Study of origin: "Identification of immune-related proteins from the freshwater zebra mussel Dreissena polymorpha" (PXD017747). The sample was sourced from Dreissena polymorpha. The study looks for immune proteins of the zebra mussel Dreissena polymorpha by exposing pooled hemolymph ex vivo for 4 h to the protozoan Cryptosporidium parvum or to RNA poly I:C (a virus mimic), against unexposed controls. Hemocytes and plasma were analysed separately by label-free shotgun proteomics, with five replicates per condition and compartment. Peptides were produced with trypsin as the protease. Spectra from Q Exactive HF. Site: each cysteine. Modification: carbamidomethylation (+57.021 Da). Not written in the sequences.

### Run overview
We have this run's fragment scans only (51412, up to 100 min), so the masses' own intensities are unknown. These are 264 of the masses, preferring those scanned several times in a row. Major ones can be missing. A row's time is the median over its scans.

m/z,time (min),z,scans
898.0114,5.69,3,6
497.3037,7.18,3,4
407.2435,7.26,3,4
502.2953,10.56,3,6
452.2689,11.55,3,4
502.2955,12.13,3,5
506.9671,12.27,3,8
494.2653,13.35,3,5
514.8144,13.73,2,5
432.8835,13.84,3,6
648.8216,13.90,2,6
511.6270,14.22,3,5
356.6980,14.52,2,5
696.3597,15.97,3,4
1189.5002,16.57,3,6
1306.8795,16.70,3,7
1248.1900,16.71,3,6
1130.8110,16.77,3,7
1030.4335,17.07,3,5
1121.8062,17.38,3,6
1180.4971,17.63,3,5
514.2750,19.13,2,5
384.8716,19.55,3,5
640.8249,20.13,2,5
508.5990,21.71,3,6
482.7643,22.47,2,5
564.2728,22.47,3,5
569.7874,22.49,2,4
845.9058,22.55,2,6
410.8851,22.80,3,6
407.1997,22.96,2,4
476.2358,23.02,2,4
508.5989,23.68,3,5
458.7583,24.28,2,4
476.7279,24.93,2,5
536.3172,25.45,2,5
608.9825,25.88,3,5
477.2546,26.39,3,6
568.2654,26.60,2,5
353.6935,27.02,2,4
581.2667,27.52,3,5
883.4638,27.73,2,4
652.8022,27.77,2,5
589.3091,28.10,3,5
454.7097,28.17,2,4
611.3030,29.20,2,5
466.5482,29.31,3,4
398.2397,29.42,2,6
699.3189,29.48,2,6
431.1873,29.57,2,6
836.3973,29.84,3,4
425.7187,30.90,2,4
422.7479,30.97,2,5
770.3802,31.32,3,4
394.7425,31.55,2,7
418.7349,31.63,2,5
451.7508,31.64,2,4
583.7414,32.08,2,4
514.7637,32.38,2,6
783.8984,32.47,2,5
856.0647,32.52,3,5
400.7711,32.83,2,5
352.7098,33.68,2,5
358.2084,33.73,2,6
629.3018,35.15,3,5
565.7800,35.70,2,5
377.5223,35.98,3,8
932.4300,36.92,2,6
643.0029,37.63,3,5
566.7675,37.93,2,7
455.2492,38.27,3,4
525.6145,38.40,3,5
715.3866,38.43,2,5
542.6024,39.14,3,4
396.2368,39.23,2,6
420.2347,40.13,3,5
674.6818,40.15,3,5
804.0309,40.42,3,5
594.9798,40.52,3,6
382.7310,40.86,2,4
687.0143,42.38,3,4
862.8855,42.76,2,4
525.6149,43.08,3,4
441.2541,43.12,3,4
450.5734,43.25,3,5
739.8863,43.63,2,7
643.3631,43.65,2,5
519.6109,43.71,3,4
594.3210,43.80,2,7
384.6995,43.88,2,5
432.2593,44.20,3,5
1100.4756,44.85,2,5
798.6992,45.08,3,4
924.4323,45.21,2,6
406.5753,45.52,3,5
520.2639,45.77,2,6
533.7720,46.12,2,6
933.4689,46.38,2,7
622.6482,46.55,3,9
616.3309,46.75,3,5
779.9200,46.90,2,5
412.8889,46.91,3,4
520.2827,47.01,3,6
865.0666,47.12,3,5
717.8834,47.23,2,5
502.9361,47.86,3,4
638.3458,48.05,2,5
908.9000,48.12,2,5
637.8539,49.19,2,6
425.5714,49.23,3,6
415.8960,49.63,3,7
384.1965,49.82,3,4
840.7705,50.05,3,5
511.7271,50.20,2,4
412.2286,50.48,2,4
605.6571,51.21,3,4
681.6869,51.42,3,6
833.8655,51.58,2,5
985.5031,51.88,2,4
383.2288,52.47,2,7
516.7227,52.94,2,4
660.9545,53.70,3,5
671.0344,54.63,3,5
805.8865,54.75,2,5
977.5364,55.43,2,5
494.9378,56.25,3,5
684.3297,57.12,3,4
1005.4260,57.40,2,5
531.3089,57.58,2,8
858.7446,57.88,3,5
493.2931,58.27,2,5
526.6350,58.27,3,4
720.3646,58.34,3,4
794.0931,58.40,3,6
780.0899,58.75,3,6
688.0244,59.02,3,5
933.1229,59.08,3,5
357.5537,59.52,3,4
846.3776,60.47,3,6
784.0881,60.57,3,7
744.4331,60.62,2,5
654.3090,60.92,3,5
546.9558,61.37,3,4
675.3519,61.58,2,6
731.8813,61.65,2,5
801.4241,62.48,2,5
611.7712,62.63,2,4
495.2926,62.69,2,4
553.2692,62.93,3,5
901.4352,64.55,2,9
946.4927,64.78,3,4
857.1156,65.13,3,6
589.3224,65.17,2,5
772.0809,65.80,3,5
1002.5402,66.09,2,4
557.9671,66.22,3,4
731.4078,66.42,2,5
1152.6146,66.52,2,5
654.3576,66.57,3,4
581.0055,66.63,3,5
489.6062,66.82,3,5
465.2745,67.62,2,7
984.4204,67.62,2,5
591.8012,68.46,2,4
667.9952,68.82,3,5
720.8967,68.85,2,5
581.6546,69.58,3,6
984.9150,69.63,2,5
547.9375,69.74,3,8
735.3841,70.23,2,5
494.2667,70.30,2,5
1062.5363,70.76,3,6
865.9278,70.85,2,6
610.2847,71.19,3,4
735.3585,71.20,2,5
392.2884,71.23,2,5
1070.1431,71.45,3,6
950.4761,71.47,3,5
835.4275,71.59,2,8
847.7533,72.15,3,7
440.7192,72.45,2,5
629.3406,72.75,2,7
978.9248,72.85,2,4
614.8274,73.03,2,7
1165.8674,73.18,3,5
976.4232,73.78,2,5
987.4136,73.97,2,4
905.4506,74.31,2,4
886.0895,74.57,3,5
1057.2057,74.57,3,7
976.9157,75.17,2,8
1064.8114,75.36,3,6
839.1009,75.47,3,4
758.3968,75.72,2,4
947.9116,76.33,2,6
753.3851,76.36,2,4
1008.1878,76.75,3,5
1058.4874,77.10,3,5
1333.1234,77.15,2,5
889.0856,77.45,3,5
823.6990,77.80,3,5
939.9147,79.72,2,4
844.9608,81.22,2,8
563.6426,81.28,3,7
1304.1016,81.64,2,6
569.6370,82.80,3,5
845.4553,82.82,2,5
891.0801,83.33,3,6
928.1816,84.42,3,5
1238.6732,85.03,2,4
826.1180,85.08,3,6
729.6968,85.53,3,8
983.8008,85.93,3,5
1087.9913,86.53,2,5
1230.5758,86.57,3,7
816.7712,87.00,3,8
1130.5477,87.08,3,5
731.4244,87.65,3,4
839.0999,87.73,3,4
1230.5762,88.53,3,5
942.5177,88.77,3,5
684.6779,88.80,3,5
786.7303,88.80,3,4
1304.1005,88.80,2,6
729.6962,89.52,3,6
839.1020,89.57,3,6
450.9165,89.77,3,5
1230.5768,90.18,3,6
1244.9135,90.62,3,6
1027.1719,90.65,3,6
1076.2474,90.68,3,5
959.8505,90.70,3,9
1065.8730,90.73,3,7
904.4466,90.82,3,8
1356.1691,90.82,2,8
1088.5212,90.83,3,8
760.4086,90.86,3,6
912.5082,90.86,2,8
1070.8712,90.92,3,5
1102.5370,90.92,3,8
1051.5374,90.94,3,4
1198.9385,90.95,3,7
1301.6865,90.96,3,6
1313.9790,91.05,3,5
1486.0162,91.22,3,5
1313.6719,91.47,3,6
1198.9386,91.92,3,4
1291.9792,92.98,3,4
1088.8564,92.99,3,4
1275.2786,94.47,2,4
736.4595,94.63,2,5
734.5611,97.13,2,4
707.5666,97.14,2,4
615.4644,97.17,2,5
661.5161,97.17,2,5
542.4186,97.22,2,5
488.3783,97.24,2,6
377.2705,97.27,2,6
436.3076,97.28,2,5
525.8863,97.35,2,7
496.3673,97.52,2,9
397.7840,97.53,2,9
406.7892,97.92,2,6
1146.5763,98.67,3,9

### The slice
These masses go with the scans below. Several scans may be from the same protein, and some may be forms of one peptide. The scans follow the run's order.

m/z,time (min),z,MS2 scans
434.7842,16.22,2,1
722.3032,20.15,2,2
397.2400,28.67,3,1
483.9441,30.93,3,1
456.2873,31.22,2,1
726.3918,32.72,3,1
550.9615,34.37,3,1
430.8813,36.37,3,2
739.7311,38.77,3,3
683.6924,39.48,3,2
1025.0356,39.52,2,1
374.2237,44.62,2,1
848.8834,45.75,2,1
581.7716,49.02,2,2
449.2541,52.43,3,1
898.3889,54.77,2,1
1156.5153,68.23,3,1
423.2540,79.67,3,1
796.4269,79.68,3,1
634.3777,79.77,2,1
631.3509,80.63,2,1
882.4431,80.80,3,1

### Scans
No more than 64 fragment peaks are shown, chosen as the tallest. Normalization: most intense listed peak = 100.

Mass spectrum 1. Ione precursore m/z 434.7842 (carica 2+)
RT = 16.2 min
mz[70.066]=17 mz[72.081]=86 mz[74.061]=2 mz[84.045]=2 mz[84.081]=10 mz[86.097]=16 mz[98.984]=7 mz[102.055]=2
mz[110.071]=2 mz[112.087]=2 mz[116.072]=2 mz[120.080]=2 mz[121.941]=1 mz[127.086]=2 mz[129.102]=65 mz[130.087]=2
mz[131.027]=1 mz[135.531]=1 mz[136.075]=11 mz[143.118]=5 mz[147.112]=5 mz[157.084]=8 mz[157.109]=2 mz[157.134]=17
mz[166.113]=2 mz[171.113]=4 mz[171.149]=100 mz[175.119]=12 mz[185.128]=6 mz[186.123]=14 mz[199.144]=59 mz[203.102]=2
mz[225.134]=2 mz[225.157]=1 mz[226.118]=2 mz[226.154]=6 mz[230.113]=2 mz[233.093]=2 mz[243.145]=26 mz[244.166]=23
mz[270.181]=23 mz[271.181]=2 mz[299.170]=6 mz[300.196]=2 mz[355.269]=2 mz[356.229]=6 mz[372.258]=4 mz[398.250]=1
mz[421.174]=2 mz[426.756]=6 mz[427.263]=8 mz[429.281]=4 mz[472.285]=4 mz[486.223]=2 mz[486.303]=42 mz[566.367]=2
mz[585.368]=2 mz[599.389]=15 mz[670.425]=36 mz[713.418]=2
What each peak is: {"y1 +K": 147.112, "y2 +P": 244.166, "y3 +K": 372.258, "y4 +G": 429.281, "y5 +G": 486.303, "y6 +I": 599.389, "y6(2+)": 300.196, "y7 +A": 670.425, "b2 +VV": 199.144, "b3 +A": 270.181, "y1-H2O": 129.102, "y1-NH3": 130.087, "y2-H2O": 226.154, "a2": 171.149, "int(VA-CO)": 143.118, "int(AI-CO)": 157.134, "int(VA)": 171.113, "int(AI)": 185.128, "int(GK)": 186.123, "int(GGK)": 243.145, "int(AIGG)": 299.170, "int(IGGK)": 356.229, "imm P": 70.066, "imm V": 72.081, "imm K-NH3": 84.081, "imm L/I": 86.097}
Top hit: VVAIGGKPK
Posterior probability: 0.99

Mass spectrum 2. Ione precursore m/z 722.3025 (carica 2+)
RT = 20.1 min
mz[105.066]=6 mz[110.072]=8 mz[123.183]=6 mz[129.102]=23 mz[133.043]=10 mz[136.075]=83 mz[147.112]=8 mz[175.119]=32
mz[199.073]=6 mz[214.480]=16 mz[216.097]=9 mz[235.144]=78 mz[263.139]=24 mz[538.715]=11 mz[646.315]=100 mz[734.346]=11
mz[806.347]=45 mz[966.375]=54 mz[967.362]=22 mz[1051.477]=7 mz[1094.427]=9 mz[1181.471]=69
What each peak is: {"y1 +R": 175.119, "y6": 646.315, "y7 +C": 806.347, "y8 +C": 966.375, "y9 +Q": 1094.427, "y10 +S": 1181.471, "b2 +VY": 263.139, "y9-H2O(2+)": 538.715, "a2": 235.144, "int(SQ)": 216.097, "imm C(cam)": 133.043, "imm Y": 136.075}
Top hit: VYSQCCPGSTER
Posterior probability: 0.99

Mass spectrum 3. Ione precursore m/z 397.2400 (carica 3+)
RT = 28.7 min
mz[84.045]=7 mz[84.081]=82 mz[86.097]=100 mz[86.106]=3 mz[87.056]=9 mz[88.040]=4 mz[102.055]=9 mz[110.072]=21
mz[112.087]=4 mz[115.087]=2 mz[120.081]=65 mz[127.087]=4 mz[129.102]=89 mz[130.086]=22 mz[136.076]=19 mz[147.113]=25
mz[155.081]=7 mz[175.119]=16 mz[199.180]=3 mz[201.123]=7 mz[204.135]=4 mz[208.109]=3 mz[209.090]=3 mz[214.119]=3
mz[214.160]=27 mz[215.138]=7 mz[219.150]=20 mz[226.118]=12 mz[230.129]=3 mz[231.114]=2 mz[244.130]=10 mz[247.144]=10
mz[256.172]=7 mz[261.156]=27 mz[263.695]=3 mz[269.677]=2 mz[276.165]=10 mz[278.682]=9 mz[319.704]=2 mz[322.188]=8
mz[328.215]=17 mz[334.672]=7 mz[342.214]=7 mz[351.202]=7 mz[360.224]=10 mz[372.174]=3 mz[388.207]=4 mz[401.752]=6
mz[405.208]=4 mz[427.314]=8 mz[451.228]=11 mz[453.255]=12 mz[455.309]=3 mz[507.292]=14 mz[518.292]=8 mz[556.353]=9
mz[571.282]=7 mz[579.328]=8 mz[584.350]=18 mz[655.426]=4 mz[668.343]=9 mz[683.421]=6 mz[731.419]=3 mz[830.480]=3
What each peak is: {"y1 +K": 147.113, "y2 +N": 261.156, "y3 +V": 360.224, "y4 +F": 507.292, "y8(2+)": 453.255, "b4": 455.309, "b5 +E": 584.350, "b6 +V": 683.421, "b6(2+)": 342.214, "b7 +F": 830.480, "y1-H2O": 129.102, "y1-NH3": 130.086, "y2-NH3": 244.130, "b4-H2O(2+)": 219.150, "a4": 427.314, "a5": 556.353, "a6": 655.426, "int(VN)": 214.119, "int(VF)": 247.144, "imm E-H2O": 84.045, "imm K-NH3": 84.081, "imm L/I": 86.097, "imm N": 87.056, "imm E": 102.055, "imm R-NH3": 112.087, "imm F": 120.081}
Top hit: RKGLEVFVNK
Posterior probability: 0.99

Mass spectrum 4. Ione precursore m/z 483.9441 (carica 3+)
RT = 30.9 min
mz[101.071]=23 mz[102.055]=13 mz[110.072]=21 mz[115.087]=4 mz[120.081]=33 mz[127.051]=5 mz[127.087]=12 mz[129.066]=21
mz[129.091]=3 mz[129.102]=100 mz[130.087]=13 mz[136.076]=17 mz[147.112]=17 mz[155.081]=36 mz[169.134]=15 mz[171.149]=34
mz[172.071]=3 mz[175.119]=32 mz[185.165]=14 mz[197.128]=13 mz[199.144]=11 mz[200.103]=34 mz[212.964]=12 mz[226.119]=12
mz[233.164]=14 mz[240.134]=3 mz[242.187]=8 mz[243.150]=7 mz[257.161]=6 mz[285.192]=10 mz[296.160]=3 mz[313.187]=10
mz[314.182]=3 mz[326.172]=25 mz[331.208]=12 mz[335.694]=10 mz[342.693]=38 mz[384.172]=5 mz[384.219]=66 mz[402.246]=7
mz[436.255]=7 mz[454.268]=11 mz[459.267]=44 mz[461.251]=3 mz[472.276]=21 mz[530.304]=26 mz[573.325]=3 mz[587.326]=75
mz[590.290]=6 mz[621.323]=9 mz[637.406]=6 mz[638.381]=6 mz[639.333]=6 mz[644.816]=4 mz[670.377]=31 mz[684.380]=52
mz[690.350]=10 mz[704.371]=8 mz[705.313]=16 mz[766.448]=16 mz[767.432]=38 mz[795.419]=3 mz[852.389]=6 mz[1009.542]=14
What each peak is: {"y1 +R": 175.119, "y3 +GV": 331.208, "y4 +A": 402.246, "y5 +G": 459.267, "y6 +A": 530.304, "y7 +G": 587.326, "y8 +P": 684.380, "y8(2+)": 342.693, "y11 +PVE": 1009.542, "b2 +GA": 129.066, "b3 +A": 200.103, "b4 +L": 313.187, "b7 +KPV": 637.406, "b8 +E": 766.448, "y2-NH3": 257.161, "y3-NH3": 314.182, "a2": 101.071, "a4": 285.192, "int(PGA)": 226.119, "int(PVE)": 326.172, "int(KPVE)": 454.268, "imm E": 102.055}
Top hit: GAALKPVEPGAGAGVR
Posterior probability: 0.99

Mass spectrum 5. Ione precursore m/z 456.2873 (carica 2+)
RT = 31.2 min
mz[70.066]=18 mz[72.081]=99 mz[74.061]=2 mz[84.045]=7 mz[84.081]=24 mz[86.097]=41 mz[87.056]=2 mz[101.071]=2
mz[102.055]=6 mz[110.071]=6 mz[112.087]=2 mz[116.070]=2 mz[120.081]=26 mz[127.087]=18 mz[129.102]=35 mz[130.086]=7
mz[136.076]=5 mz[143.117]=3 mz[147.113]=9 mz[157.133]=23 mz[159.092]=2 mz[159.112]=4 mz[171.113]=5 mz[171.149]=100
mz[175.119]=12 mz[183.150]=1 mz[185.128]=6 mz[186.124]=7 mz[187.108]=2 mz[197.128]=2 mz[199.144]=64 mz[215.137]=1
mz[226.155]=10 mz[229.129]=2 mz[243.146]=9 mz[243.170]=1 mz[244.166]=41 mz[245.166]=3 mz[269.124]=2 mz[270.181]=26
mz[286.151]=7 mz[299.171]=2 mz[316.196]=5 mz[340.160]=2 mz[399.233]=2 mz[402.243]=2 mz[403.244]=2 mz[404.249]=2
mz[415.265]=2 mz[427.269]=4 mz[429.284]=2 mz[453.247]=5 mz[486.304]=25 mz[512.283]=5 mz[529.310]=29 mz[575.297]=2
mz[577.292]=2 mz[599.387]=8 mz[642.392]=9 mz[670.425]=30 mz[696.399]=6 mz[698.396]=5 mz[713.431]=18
Relative to scan 1, this peptide measures about 43.01 Da heavier. The peaks in common include scan 1's b2, b3, y1 and y2. Moved by the same mass: that scan's y3 to 415.265, y5 to 529.310, y6 to 642.392, y7 to 713.431.
What each peak is: {"y1 +K": 147.113, "y2 +P": 244.166, "y3 +K[Carbamyl]": 415.265, "y5 +GG": 529.310, "y6 +I": 642.392, "y7 +A": 713.431, "b2 +VV": 199.144, "b3 +A": 270.181, "y1-H2O": 129.102, "y1-NH3": 130.086, "y2-H2O": 226.155, "y5-NH3": 512.283, "y7-NH3": 696.399, "a2": 171.149, "int(VA-CO)": 143.117, "int(AI-CO)": 157.133, "int(VA)": 171.113, "int(AI)": 185.128, "int(GK[Carbamyl])": 229.129, "int(GGK[Carbamyl])": 286.151, "int(AIGG)": 299.171, "int(IGGK[Carbamyl])": 399.233, "imm P": 70.066, "imm V": 72.081, "imm K-NH3": 84.081, "imm L/I": 86.097}
Top hit: VVAIGGK[Carbamyl]PK
Posterior probability: 0.90

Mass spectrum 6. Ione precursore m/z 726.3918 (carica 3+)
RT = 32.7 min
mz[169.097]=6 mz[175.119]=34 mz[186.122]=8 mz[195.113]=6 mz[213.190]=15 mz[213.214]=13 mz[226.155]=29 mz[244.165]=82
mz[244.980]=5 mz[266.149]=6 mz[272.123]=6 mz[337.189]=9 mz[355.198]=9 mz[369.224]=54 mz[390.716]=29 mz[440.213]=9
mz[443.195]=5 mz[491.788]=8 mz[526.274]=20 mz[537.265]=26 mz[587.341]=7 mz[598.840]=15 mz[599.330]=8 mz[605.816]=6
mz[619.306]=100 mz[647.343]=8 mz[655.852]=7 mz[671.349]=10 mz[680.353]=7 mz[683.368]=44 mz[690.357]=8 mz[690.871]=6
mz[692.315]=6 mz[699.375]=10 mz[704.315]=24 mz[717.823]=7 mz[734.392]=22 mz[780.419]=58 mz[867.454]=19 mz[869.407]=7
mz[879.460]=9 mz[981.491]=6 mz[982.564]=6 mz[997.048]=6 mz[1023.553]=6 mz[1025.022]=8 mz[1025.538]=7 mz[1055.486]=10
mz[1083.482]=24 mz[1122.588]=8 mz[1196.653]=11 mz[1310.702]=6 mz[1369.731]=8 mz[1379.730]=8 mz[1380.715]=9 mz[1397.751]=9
What each peak is: {"y2 +PK": 244.165, "y7": 683.368, "y8 +P": 780.419, "y8(2+)": 390.716, "y9 +S": 867.454, "y10 +N": 981.491, "y20(2+)": 1025.022, "b2 +KG": 186.122, "b9": 982.564, "b9(2+)": 491.788, "b11 +VD": 1196.653, "b11(2+)": 598.840, "b12 +N": 1310.702, "b12(2+)": 655.852, "b13 +S": 1397.751, "b13(2+)": 699.375, "y2-H2O": 226.155, "y3-H2O": 355.198, "b2-NH3": 169.097, "b7-NH3(2+)": 369.224, "b12-NH3(2+)": 647.343, "b13-H2O": 1379.730, "b13-NH3": 1380.715, "b13-H2O(2+)": 690.357, "b13-NH3(2+)": 690.871, "a13": 1369.731, "int(PP)": 195.113, "int(PPA)": 266.149, "int(AAE)": 272.123, "int(PAAAE)": 440.213, "int(PPAAAE)": 537.265}
Top hit: KGTTLRPVEVDNSPPAAAEPK
Posterior probability: 0.90

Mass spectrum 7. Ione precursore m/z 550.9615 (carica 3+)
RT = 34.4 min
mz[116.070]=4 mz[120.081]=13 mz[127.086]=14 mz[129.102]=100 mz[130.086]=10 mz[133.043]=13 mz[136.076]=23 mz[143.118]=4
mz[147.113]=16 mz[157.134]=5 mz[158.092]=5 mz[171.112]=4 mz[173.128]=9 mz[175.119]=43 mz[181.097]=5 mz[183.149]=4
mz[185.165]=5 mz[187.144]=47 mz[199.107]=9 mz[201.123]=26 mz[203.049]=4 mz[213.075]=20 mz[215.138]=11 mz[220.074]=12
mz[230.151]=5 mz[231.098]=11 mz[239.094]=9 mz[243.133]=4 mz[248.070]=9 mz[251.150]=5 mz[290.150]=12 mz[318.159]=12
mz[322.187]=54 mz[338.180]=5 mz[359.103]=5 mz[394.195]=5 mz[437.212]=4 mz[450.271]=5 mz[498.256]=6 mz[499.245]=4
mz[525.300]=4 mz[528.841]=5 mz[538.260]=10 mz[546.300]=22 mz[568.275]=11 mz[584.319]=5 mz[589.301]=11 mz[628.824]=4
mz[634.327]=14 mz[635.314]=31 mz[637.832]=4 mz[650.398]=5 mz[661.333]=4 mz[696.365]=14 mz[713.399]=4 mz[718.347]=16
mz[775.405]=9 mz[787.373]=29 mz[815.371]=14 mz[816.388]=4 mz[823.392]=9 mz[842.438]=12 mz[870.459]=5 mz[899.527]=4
What each peak is: {"y1 +R": 175.119, "y2 +F": 322.187, "y3 +D": 437.212, "y4 +T": 538.260, "y5 +P": 635.314, "y5(2+)": 318.159, "y7 +ST": 823.392, "y1-NH3": 158.092, "y6-H2O": 718.347, "imm F": 120.081}
Top hit: KITKEDISTPTDFR
Posterior probability: 0.90

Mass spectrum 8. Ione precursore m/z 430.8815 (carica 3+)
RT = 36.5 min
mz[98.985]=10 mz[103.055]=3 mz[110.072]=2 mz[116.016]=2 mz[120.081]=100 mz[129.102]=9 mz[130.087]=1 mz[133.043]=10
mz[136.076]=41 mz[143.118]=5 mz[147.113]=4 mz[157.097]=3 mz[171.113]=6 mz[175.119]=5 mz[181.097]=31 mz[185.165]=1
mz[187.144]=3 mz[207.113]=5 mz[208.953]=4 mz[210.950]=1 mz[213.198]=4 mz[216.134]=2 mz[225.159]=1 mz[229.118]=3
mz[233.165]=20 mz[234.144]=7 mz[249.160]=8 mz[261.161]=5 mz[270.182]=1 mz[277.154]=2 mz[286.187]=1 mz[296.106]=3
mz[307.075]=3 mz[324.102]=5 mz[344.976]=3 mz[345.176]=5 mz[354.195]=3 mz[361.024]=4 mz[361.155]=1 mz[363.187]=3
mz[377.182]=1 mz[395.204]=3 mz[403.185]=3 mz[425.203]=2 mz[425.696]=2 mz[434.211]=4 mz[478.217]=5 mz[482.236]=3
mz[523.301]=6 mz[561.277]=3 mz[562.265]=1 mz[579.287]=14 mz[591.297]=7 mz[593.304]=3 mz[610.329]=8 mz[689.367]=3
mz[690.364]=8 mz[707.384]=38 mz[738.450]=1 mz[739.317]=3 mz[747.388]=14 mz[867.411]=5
What each peak is: {"y1 +K": 147.113, "y4 +GYR": 523.301, "y5 +S": 610.329, "y6 +P": 707.384, "y6(2+)": 354.195, "y7 +C": 867.411, "y7(2+)": 434.211, "b2 +FL": 261.161, "y1-H2O": 129.102, "y1-NH3": 130.087, "y2-NH3": 286.187, "y5-NH3": 593.304, "y6-H2O": 689.367, "y6-NH3": 690.364, "y7-NH3(2+)": 425.696, "a2": 233.165, "precursor-NH3(3+)": 425.203, "int(LY-CO)": 249.160, "int(LY)": 277.154, "int(YC-CO)": 296.106, "int(YC)": 324.102, "int(PSGYR)": 561.277, "imm F": 120.081, "imm C(cam)": 133.043, "imm Y": 136.076}
Top hit: FLYCPSGYRK
Posterior probability: 0.99

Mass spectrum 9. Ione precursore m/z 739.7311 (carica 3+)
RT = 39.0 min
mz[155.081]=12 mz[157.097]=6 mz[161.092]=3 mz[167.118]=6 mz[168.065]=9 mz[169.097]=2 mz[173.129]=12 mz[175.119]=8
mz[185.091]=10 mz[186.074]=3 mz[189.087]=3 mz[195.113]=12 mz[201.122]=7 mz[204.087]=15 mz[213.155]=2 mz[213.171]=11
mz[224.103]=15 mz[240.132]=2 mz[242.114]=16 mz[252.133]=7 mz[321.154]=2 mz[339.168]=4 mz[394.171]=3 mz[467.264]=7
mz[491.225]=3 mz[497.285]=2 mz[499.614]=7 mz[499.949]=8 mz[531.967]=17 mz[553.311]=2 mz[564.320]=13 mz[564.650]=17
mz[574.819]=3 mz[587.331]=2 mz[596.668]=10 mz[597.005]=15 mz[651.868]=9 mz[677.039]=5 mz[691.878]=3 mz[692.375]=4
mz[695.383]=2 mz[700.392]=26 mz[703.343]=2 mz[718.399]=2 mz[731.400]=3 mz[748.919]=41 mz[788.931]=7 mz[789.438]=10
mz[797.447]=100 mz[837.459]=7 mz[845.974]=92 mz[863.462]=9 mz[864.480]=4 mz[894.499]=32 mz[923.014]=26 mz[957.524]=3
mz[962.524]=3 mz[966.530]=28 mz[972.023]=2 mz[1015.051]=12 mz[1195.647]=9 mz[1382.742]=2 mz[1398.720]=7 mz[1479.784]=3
What each peak is: {"y1 +R": 175.119, "y5": 497.285, "y7 +PT": 695.383, "y13(2+)": 651.868, "y14(2+) +P": 700.392, "y15(2+) +P": 748.919, "y16(2+) +P": 797.447, "y17(2+) +P": 845.974, "y18(2+) +P": 894.499, "y19(2+) +G": 923.014, "y20(2+) +S": 966.530, "y21(2+) +P": 1015.051, "y21(3+)": 677.039, "b2 +ST": 189.087, "y14-NH3": 1382.742, "y14-NH3(2+)": 691.878, "y16-NH3(2+)": 788.931, "y17-NH3(2+)": 837.459, "y20-H2O(2+)": 957.524, "b8-H2O": 703.343, "a2": 161.092, "int(GP)": 155.081, "int(PS-CO)": 157.097, "int(PP-CO)": 167.118, "int(PA)": 169.097, "int(PS)": 185.091, "int(PP)": 195.113, "int(PSG-H2O)": 224.103, "int(PSG)": 242.114, "int(GPP)": 252.133, "int(PSGP)": 339.168, "y14-NH3(2+) 13C": 692.375, "y16-NH3(2+) 13C": 789.438}
Top hit: STPSGPPPPPPSRVPAPTPAGPR
Posterior probability: 0.99

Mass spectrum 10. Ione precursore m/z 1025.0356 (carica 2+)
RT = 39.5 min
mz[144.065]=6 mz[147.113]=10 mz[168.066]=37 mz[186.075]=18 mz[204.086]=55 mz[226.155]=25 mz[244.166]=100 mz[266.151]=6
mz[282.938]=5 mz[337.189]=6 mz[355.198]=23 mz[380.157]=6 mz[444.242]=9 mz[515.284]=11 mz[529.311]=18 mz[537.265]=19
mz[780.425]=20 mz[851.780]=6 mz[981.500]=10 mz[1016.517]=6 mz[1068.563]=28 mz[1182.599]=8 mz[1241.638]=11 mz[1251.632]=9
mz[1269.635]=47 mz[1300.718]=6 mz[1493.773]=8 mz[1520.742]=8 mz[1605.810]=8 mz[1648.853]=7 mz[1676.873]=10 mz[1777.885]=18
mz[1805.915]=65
Compared with scan 6, this peptide measures about 128.10 Da lighter. Shared peaks include scan 6's y2, y8 and y10. Shifted by that mass: that scan's b11 to 1068.563 (b10 here), b12 to 1182.599 (b11 here), b13 to 1269.635 (b12 here).
What each peak is: {"y1 +K": 147.113, "y2 +P": 244.166, "y4 +AE": 444.242, "y5 +A": 515.284, "y8 +PPA": 780.425, "y10 +NS": 981.500, "y15": 1520.742, "b5": 529.311, "b10": 1068.563, "b11 +N": 1182.599, "b12 +S": 1269.635, "b16": 1605.810, "b17 +A": 1676.873, "b18 +E": 1805.915, "y2-H2O": 226.155, "b4-H2O": 355.198, "b12-H2O": 1251.632, "precursor-NH3(2+)": 1016.517, "int(PPA)": 266.151, "int(PPAA)": 337.189, "int(PPAAAE)": 537.265}
Top hit: GTTLRPVEVDNSPPAAAEPK
Posterior probability: 0.90

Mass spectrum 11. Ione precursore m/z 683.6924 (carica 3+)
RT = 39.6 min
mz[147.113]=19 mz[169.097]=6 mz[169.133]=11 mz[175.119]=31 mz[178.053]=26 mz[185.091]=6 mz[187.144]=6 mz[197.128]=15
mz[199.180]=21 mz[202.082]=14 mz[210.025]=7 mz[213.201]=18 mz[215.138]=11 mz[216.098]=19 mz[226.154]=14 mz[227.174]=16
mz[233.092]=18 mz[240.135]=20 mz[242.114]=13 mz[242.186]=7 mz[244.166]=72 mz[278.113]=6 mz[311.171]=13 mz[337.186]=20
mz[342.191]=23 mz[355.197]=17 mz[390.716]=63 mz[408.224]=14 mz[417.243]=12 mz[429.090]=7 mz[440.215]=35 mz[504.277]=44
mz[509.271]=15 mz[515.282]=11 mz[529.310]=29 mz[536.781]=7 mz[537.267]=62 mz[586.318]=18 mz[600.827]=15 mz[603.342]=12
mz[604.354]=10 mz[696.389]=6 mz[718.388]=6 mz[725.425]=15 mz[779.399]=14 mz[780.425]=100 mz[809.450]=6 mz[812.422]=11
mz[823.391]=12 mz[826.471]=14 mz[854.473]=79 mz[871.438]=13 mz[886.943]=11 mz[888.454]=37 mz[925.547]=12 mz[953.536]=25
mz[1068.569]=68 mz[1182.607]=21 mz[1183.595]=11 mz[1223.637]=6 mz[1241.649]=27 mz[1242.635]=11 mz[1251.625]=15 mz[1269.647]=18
Same neutral mass as scan 10, at another charge and at about the same time. Recurring here: scan 10's b5, b10, b11, b12, y1, y2, y5 and y8.
What each peak is: {"y1 +K": 147.113, "y2 +P": 244.166, "y5 +AAE": 515.282, "y6 +A": 586.318, "y7(2+) +P": 342.191, "y8 +P": 780.425, "y8(2+)": 390.716, "b5": 529.310, "b7 +PV": 725.425, "b8 +E": 854.473, "b9 +V": 953.536, "b10 +D": 1068.569, "b11 +N": 1182.607, "b12 +S": 1269.647, "y2-H2O": 226.154, "b3-H2O": 242.114, "b4-H2O": 355.197, "b12-H2O": 1251.625, "a9": 925.547, "a12": 1241.649, "int(PA)": 169.097, "int(PV-CO)": 169.133, "int(SP)": 185.091, "int(TL-CO)": 187.144, "int(PV)": 197.128, "int(NS)": 202.082, "int(TL)": 215.138, "int(PAA)": 240.135, "int(PAAA)": 311.171, "int(PPAA)": 337.186, "int(PPAAA)": 408.224, "int(PAAAE)": 440.215, "int(PPAAAE)": 537.267}
Top hit: GTTLRPVEVDNSPPAAAEPK
Posterior probability: 0.99

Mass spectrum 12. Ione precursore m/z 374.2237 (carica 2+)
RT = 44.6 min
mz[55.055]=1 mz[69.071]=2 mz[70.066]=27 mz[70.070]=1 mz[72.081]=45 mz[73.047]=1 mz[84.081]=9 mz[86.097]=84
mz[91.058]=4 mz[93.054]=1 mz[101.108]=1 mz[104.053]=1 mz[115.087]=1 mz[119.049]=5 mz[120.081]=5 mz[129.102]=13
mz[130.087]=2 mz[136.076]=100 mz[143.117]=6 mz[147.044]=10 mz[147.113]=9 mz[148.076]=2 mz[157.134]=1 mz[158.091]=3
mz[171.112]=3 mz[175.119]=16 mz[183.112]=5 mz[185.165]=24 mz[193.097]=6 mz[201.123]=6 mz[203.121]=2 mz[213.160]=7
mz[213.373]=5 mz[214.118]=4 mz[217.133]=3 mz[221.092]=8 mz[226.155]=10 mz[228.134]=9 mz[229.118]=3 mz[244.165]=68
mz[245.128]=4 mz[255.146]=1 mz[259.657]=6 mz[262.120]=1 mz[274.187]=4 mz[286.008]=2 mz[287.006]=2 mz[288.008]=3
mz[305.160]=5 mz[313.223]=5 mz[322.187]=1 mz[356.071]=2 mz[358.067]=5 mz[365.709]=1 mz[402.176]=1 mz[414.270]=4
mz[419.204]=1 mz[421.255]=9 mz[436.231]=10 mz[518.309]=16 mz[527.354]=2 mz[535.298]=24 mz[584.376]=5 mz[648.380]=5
What each peak is: {"y1 +K": 147.113, "y2 +P": 244.165, "y4 +GI": 414.270, "y5 +L": 527.354, "y6 +G": 584.376, "b2 +YG": 221.092, "y1-H2O": 129.102, "y1-NH3": 130.087, "y2-H2O": 226.155, "a2": 193.097, "precursor-NH3(2+)": 365.709, "int(GL-CO)": 143.117, "int(GL)": 171.112, "int(GLG)": 228.134, "imm P": 70.066, "imm K-NH3": 84.081, "imm L/I": 86.097, "imm K": 101.108, "imm Y": 136.076}
Top hit: YGLGIPK
Posterior probability: 0.95

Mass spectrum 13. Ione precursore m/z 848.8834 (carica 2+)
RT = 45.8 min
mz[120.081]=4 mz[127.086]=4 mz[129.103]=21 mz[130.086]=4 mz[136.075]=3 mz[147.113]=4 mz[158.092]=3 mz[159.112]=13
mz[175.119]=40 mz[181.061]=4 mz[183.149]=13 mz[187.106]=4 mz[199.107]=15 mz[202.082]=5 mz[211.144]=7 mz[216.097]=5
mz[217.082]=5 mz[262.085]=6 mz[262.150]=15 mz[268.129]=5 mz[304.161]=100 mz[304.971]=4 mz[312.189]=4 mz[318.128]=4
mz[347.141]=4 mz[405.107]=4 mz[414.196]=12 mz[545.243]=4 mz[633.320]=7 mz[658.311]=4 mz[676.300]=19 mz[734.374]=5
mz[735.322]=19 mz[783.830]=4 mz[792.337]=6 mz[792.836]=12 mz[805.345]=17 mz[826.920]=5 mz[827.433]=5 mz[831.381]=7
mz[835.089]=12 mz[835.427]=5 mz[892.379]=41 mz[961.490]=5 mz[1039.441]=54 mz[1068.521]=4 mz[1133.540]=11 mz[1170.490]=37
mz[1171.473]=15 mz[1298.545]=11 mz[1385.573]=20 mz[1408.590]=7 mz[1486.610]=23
What each peak is: {"y1 +R": 175.119, "y2 +S": 262.150, "y7": 676.300, "y8 +E": 805.345, "y9 +S": 892.379, "y10 +F": 1039.441, "y11 +M": 1170.490, "y12 +Q": 1298.545, "y13 +S": 1385.573, "y14 +T": 1486.610, "y15(2+) +P": 792.337, "b2 +IP": 211.144, "b3 +T": 312.189, "b6 +SQM": 658.311, "y1-NH3": 158.092, "y15-NH3(2+)": 783.830, "a2": 183.149, "int(PT)": 199.107, "int(SQ)": 216.097, "int(SE)": 217.082, "int(PTSQ)": 414.196, "imm F": 120.081}
Top hit: IPTSQMFSEGNGGESR
Posterior probability: 0.99

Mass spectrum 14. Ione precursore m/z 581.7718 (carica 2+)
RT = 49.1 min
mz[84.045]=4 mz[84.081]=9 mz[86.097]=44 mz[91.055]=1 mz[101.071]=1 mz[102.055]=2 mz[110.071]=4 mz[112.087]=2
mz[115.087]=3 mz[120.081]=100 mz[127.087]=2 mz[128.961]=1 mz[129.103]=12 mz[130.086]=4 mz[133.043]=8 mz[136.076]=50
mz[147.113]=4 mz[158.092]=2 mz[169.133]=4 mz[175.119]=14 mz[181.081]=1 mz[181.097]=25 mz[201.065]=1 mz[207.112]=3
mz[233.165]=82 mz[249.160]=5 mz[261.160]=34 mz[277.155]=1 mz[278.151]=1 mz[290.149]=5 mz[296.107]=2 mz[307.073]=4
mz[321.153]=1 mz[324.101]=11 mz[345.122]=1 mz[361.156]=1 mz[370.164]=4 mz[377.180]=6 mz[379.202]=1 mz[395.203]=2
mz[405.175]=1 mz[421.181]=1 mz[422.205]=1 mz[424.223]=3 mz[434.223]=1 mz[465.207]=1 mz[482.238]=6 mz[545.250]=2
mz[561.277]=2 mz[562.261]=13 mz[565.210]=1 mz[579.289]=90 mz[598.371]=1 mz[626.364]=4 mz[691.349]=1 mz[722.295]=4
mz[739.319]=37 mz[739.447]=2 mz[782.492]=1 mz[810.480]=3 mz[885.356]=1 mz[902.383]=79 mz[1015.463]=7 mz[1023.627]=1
Against scan 8, the neutral mass is about 128.09 Da lighter. Shared peaks include scan 8's b2. Moved by the same mass, divided by the ion's charge: scan 8's y4 to 395.203 (y3 here), y5 to 482.238 (y4 here), y6 to 579.289 (y5 here), y6(2+) to 290.149 (y5(2+) here), y7 to 739.319 (y6 here).
What each peak is: {"y1 +R": 175.119, "y3 +GY": 395.203, "y4 +S": 482.238, "y5 +P": 579.289, "y5(2+)": 290.149, "y6 +C": 739.319, "y6(2+)": 370.164, "y7 +Y": 902.383, "y8 +L": 1015.463, "b2 +FL": 261.160, "b3 +Y": 424.223, "y1-NH3": 158.092, "y2-NH3": 321.153, "y4-NH3": 465.207, "y5-H2O": 561.277, "y5-NH3": 562.261, "y6-NH3": 722.295, "y6-H2O(2+)": 361.156, "y7-NH3": 885.356, "a2": 233.165, "int(LY-CO)": 249.160, "int(LY)": 277.155, "int(YC-CO)": 296.107, "int(YC)": 324.101, "int(CPS)": 345.122, "int(PSGY)": 405.175, "imm L/I": 86.097, "imm R-NH3": 112.087, "imm F": 120.081, "imm C(cam)": 133.043, "imm Y": 136.076}
Top hit: FLYCPSGYR
Posterior probability: 0.99

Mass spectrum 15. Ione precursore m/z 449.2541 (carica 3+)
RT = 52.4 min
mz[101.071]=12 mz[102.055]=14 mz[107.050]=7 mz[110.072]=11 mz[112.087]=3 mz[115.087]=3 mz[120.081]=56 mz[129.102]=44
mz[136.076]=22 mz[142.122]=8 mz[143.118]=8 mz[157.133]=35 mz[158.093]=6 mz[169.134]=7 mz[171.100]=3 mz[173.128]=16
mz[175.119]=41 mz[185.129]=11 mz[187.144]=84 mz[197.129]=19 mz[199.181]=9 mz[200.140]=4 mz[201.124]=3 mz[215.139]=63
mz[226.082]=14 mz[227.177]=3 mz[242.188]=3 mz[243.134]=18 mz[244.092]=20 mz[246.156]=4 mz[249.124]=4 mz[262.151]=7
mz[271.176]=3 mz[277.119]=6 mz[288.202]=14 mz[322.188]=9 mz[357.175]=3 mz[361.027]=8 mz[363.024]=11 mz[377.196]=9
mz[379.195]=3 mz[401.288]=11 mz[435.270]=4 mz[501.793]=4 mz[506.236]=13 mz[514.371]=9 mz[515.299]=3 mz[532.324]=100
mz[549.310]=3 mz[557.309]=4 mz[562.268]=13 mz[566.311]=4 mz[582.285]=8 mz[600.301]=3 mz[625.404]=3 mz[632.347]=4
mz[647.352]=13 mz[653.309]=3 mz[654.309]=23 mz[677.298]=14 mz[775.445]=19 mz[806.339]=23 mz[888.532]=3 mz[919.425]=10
What each peak is: {"y1 +R": 175.119, "y2 +F": 322.188, "y3 +L": 435.270, "y4 +P": 532.324, "y5 +D": 647.352, "y6 +K": 775.445, "y7 +I": 888.532, "y8(2+) +N": 501.793, "y9(2+) +E": 566.311, "b2 +TI": 215.139, "y1-NH3": 158.093, "y4-NH3": 515.299, "y9-H2O(2+)": 557.309, "b2-H2O": 197.129, "a2": 187.144, "int(EN-H2O)": 226.082, "int(IK)": 242.188, "int(IE)": 243.134, "int(EN)": 244.092, "int(IEN)": 357.175, "imm E": 102.055, "imm R-NH3": 112.087, "imm F": 120.081}
Top hit: TIENIKDPLFR
Posterior probability: 0.99

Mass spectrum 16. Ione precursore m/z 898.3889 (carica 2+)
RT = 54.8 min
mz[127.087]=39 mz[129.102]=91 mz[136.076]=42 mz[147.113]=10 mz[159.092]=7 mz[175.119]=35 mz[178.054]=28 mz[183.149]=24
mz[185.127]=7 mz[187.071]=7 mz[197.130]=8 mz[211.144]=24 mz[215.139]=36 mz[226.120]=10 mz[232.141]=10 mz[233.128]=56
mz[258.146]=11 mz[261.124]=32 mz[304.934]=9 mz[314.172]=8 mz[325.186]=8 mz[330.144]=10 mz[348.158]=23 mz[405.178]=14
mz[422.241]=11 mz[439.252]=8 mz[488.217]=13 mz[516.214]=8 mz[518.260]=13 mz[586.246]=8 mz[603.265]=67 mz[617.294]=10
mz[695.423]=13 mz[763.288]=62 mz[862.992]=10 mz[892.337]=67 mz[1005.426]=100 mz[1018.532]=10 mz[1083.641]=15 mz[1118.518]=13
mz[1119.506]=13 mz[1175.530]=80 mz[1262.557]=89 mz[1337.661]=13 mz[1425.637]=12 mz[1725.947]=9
What each peak is: {"y1 +R": 175.119, "y2 +G": 232.141, "y5 +PCN": 603.265, "y6 +C": 763.288, "y7 +E": 892.337, "y8 +L": 1005.426, "y9 +I": 1118.518, "y10 +G": 1175.530, "y11 +S": 1262.557, "y12 +Y": 1425.637, "b2 +EG": 187.071, "y5-NH3": 586.246, "b5-H2O": 516.214, "int(PY-CO)": 233.128, "int(SGI)": 258.146, "int(PY)": 261.124, "int(SPY-H2O)": 330.144, "int(SPY)": 348.158, "int(GSPY)": 405.178, "int(PYSGI)": 518.260, "imm Y": 136.076}
Top hit: EGSPYSGILECPCNGR
Posterior probability: 0.99

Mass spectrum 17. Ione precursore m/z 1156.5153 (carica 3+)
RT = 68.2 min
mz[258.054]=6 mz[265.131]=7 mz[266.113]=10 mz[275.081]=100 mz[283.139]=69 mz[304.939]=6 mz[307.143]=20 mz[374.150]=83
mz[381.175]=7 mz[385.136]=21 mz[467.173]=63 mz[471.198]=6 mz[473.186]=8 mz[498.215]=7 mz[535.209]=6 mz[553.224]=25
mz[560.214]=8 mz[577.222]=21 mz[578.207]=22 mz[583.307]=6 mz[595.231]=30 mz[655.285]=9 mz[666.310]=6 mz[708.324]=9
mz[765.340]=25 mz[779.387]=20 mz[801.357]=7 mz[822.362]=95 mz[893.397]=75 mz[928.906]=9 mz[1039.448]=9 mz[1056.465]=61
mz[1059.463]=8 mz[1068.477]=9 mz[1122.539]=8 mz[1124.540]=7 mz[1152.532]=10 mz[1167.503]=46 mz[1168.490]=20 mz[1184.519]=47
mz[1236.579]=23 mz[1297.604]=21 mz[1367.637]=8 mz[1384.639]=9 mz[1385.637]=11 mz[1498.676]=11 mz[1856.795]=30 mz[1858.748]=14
What each peak is: {"y2 +CK": 307.143, "y3 +C": 467.173, "y4 +Q": 595.231, "y5 +L": 708.324, "y6 +G": 765.340, "y7 +G": 822.362, "y8 +A": 893.397, "y9 +Y": 1056.465, "y10 +Q": 1184.519, "y11 +I": 1297.604, "y12 +S": 1384.639, "y13 +N": 1498.676, "y16 +PTC": 1856.795, "y16(2+)": 928.906, "b2 +NC": 275.081, "b3 +V": 374.150, "b4 +P": 471.198, "b10": 1039.448, "b11 +L": 1152.532, "b13 +SQ": 1367.637, "y4-H2O": 577.222, "y4-NH3": 578.207, "y10-NH3": 1167.503, "b2-NH3": 258.054, "a11": 1124.540, "int(PAPD)": 381.175, "int(PDGD)": 385.136, "int(PAPDGD)": 553.224, "int(PTCNS)": 560.214, "y12 13C": 1385.637}
Top hit: NCVPAPDGDLLSQQNPTCNSIQYAGGLQCCK as its M+2 isotope
Posterior probability: 0.80
Lower-ranked matches: NCVPAPDGDLLSQQN[Deamidated]PTCNSIQYAGGLQCCK as its M+1 isotope 0.15

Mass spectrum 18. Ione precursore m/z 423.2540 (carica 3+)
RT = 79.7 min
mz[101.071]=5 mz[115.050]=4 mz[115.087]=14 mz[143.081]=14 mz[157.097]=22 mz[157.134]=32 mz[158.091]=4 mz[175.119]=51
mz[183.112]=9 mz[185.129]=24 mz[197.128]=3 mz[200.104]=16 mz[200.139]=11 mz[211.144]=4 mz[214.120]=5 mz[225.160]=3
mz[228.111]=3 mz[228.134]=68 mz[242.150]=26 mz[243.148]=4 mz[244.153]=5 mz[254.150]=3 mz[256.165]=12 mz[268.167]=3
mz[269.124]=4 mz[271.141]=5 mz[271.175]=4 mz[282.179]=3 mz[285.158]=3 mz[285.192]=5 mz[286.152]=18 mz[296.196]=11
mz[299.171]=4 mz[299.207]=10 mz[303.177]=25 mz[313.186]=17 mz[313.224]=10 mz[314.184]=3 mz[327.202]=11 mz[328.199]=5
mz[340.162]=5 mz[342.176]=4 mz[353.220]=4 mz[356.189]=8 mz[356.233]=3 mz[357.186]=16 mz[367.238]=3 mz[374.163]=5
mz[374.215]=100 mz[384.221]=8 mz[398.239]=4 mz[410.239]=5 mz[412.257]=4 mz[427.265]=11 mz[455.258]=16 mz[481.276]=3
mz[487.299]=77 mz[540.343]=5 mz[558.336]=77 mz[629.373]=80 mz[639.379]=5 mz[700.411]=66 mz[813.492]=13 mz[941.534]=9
What each peak is: {"y1 +R": 175.119, "y2 +Q": 303.177, "y3 +A": 374.215, "y4 +L": 487.299, "y4(2+)": 244.153, "y5 +A": 558.336, "y6 +A": 629.373, "y7 +A": 700.411, "y8 +L": 813.492, "b2 +GG": 115.050, "b3 +I": 228.134, "b4 +V": 327.202, "b5 +G": 384.221, "b6 +A": 455.258, "b8 +LA": 639.379, "y1-NH3": 158.091, "y2-NH3": 286.152, "y3-NH3": 357.186, "a3": 200.139, "a4": 299.207, "a6": 427.265, "int(AA-CO)": 115.087, "int(AA)": 143.081, "int(VG)": 157.097, "int(AL-CO)": 157.134, "int(AL)": 185.129, "int(AQ)": 200.104, "int(AAA)": 214.120, "int(GAL)": 242.150, "int(ALA)": 256.165, "int(LAQ)": 313.186, "imm Q": 101.071}
Top hit: GGIVGALAAALAQR
Posterior probability: 0.99

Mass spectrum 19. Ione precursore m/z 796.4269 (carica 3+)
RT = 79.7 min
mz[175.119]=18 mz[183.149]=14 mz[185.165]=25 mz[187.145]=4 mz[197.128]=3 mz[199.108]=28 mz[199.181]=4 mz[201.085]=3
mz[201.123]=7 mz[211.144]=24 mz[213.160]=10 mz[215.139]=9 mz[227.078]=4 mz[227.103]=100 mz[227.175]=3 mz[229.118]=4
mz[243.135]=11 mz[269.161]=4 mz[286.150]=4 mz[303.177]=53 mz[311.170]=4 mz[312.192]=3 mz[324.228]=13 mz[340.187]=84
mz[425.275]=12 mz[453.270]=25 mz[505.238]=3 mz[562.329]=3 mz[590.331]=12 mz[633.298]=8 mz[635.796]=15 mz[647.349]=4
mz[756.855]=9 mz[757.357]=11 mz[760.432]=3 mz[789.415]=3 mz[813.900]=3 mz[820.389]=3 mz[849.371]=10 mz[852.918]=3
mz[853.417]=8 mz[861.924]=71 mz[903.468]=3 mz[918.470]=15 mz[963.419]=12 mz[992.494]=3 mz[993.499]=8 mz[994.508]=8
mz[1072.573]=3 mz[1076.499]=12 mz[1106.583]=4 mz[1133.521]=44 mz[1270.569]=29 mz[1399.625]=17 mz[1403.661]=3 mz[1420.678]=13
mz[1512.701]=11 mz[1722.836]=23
What each peak is: {"y1 +R": 175.119, "y2 +Q": 303.177, "y4 +SD": 505.238, "y5 +Q": 633.298, "y7 +SE": 849.371, "y8 +N": 963.419, "y9 +L": 1076.499, "y10 +G": 1133.521, "y11 +H": 1270.569, "y11(2+)": 635.796, "y12 +E": 1399.625, "y13 +L": 1512.701, "y13(2+)": 756.855, "y15 +PI": 1722.836, "y15(2+)": 861.924, "y16(2+) +I": 918.470, "b2 +VL": 213.160, "y2-NH3": 286.150, "y15-H2O(2+)": 852.918, "y15-NH3(2+)": 853.417, "a2": 185.165, "int(LP-CO)": 183.149, "int(PE-CO)": 199.108, "int(II-CO)": 199.181, "int(LP)": 211.144, "int(EI-CO)": 215.139, "int(PE)": 227.103, "int(II)": 227.175, "int(EI)": 243.135, "int(IIP)": 324.228, "int(LPE)": 340.187, "int(LPEI)": 453.270, "int(PILEH)": 590.331, "int(PILEHG)": 647.349, "y13(2+) 13C": 757.357}
Top hit: VLPEIIPILEHGLNSEQSDQR
Posterior probability: 0.99

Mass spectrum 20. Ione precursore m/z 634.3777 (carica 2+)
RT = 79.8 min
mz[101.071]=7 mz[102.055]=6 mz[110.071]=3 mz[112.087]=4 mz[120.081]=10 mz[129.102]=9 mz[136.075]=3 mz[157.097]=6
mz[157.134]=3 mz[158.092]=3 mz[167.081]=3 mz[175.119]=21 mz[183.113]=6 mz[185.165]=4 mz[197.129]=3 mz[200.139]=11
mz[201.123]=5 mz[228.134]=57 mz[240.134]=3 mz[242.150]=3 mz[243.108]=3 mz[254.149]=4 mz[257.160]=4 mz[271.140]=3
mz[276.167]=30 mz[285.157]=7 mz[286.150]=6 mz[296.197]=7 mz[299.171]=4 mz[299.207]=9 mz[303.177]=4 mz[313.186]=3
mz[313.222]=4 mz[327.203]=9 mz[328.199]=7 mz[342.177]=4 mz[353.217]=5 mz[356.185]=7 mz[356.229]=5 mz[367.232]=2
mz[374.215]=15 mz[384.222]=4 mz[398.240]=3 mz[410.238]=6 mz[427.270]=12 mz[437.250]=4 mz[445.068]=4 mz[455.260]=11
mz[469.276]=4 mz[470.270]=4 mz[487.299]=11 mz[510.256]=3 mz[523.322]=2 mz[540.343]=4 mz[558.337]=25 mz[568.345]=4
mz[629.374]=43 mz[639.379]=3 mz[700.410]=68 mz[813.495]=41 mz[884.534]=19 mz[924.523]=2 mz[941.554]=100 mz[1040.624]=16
The same neutral mass as scan 18, in a different charge state and at about the same time. Recurring here: that scan's y1, y2, y3, y4, y5, y6, y7 and y8.
What each peak is: {"y1 +R": 175.119, "y2 +Q": 303.177, "y3 +A": 374.215, "y4 +L": 487.299, "y5 +A": 558.337, "y6 +A": 629.374, "y7 +A": 700.410, "y8 +L": 813.495, "y9 +A": 884.534, "y10 +G": 941.554, "y11 +V": 1040.624, "b3 +GGI": 228.134, "b4 +V": 327.203, "b5 +G": 384.222, "b6 +A": 455.260, "b7 +L": 568.345, "b8 +A": 639.379, "y1-NH3": 158.092, "y2-NH3": 286.150, "y4-NH3": 470.270, "y10-NH3": 924.523, "b6-H2O": 437.250, "a3": 200.139, "a4": 299.207, "a5": 356.229, "a6": 427.270, "int(VG-CO)": 129.102, "int(VG)": 157.097, "int(GAL)": 242.150, "int(LAQ)": 313.186, "imm Q": 101.071, "imm R-NH3": 112.087}
Top hit: GGIVGALAAALAQR
Posterior probability: 0.99

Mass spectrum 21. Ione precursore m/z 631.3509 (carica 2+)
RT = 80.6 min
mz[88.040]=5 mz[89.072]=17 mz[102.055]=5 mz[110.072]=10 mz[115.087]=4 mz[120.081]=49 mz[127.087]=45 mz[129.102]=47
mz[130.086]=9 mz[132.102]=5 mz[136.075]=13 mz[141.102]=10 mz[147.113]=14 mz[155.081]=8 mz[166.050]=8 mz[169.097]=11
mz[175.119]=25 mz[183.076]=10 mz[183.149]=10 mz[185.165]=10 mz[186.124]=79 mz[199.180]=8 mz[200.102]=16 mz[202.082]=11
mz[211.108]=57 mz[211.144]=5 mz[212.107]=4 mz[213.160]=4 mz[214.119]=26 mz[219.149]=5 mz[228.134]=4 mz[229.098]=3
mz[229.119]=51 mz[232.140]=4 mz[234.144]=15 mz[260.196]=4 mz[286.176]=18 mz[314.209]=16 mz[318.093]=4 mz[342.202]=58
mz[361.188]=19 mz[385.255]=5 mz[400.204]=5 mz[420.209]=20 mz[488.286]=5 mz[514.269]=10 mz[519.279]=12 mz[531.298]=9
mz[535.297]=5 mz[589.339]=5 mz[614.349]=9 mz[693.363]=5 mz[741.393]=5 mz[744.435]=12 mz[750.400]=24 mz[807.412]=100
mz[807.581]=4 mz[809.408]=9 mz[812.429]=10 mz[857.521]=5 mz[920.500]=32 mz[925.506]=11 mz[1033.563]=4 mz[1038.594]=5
What each peak is: {"y1 +R": 175.119, "y2 +G": 232.140, "y5 +GFV": 535.297, "y7 +GT": 693.363, "y8 +G": 750.400, "y9 +G": 807.412, "y10 +I": 920.500, "y11 +L": 1033.563, "b2 +[Acetyl]-SV": 229.119, "b3 +L": 342.202, "b2-H2O": 211.108, "a1": 102.055, "a3": 314.209, "int(VL-CO)": 185.165, "int(VL)": 213.160, "int(IGG)": 228.134, "int(GFVG)": 361.188, "imm F": 120.081}
Top hit: [Acetyl]-SVLIGGGTGFVGR
Posterior probability: 0.99

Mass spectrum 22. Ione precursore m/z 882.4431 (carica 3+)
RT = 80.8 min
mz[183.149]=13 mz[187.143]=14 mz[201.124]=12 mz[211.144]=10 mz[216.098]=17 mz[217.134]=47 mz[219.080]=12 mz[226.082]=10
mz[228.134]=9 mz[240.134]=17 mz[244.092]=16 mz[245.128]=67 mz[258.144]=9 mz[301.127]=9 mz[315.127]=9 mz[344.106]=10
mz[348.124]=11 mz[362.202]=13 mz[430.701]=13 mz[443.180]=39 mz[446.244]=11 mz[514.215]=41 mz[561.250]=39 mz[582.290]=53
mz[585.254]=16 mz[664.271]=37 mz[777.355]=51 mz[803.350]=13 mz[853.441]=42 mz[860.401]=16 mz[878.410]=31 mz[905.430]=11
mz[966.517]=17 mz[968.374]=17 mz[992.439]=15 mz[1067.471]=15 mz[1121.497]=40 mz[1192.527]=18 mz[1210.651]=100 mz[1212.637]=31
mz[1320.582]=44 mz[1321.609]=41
What each peak is: {"y3 +SQK": 362.202, "y5 +GY": 582.290, "y8 +SAI": 853.441, "y9 +I": 966.517, "y11 +PF": 1210.651, "b2 +HY": 301.127, "b5 +TFD": 664.271, "b6 +I": 777.355, "b7 +T": 878.410, "b8 +N": 992.439, "b9 +E": 1121.497, "b9(2+)": 561.250, "b10 +A": 1192.527, "b11 +Q": 1320.582, "y2-NH3": 258.144, "b7-H2O": 860.401, "b7-H2O(2+)": 430.701, "int(IP-CO)": 183.149, "int(IS)": 201.124, "int(IP)": 211.144, "int(TN)": 216.098, "int(PF-CO)": 217.134, "int(NE-H2O)": 226.082, "int(NE)": 244.092, "int(PF)": 245.128}
Top hit: HYTFDITNEAQIPFISAIGYSQK as its M+2 isotope
Posterior probability: 0.99

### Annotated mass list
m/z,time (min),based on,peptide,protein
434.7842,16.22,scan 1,VVAIGGKPK,K Homology domain-containing protein (A0A9D4QU55)
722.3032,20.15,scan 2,VYSQCCPGSTER,K Homology domain-containing protein (A0A9D4QU55)
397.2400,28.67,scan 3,RKGLEVFVNK,Sorting nexin-3 (A0A9D4D1Z1)
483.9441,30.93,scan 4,GAALKPVEPGAGAGVR,Neural Wiskott-Aldrich syndrome protein (A0A9D4S7H5)
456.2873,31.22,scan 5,VVAIGGK[Carbamyl]PK,K Homology domain-containing protein (A0A9D4QU55)
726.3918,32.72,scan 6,KGTTLRPVEVDNSPPAAAEPK,Neural Wiskott-Aldrich syndrome protein (A0A9D4S7H5)
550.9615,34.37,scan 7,KITKEDISTPTDFR,Neural Wiskott-Aldrich syndrome protein (A0A9D4S7H5)
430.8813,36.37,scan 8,FLYCPSGYRK,Uncharacterized protein (A0A9D4LQP6)
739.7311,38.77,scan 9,STPSGPPPPPPSRVPAPTPAGPR,Neural Wiskott-Aldrich syndrome protein (A0A9D4S7H5)
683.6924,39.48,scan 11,GTTLRPVEVDNSPPAAAEPK,Neural Wiskott-Aldrich syndrome protein (A0A9D4S7H5)
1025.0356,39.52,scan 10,GTTLRPVEVDNSPPAAAEPK,Neural Wiskott-Aldrich syndrome protein (A0A9D4S7H5)
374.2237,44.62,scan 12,YGLGIPK,Uncharacterized protein (A0A9D4HWH5)
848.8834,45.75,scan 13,IPTSQMFSEGNGGESR,Uncharacterized protein (A0A9D4HWH5)
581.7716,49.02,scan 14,FLYCPSGYR,Uncharacterized protein (A0A9D4LQP6)
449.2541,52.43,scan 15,TIENIKDPLFR,Dynein heavy chain (A0A9D4L4Y1)
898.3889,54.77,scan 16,EGSPYSGILECPCNGR,Uncharacterized protein (A0A9D4HWH5)
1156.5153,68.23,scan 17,NCVPAPDGDLLSQQNPTCNSIQYAGGLQCCK as its M+2 isotope (uncertain),Uncharacterized protein (A0A9D4HWH5)
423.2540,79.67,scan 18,GGIVGALAAALAQR,Neural Wiskott-Aldrich syndrome protein (A0A9D4S7H5)
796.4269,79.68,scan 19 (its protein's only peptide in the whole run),VLPEIIPILEHGLNSEQSDQR,Uncharacterized protein (A0A9D4N029) (rests on one peptide)
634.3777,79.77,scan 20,GGIVGALAAALAQR,Neural Wiskott-Aldrich syndrome protein (A0A9D4S7H5)
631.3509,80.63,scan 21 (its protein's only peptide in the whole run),[Acetyl]-SVLIGGGTGFVGR,Epimerase family protein SDR39U1 (A0A9D3Z3A0) (rests on one peptide)
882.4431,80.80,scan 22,HYTFDITNEAQIPFISAIGYSQK as its M+2 isotope,Uncharacterized protein (A0A9D4HWH5)

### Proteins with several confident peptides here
- Scans 1, 2 and 5: 2 peptides of K Homology domain-containing protein (DPMN_115852, A0A9D4QU55). These scans cover residues 43-63 of its 82 residues.
- Scans 4, 6, 7, 9, 10, 11, 18 and 20: 6 peptides of Neural Wiskott-Aldrich syndrome protein (DPMN_016775, A0A9D4S7H5). These scans cover residues 203-216, 282-304, 412-427 and 442-476 of its 500 residues.
- Scans 8 and 14: 2 peptides of Uncharacterized protein (DPMN_026205, A0A9D4LQP6). These scans cover residues 58-67 of its 80 residues.
- Scans 12, 13, 16, 17 and 22: 5 peptides of Uncharacterized protein (DPMN_044458, A0A9D4HWH5). These scans cover residues 178-193, 252-274, 478-500 and 546-576 of its 793 residues.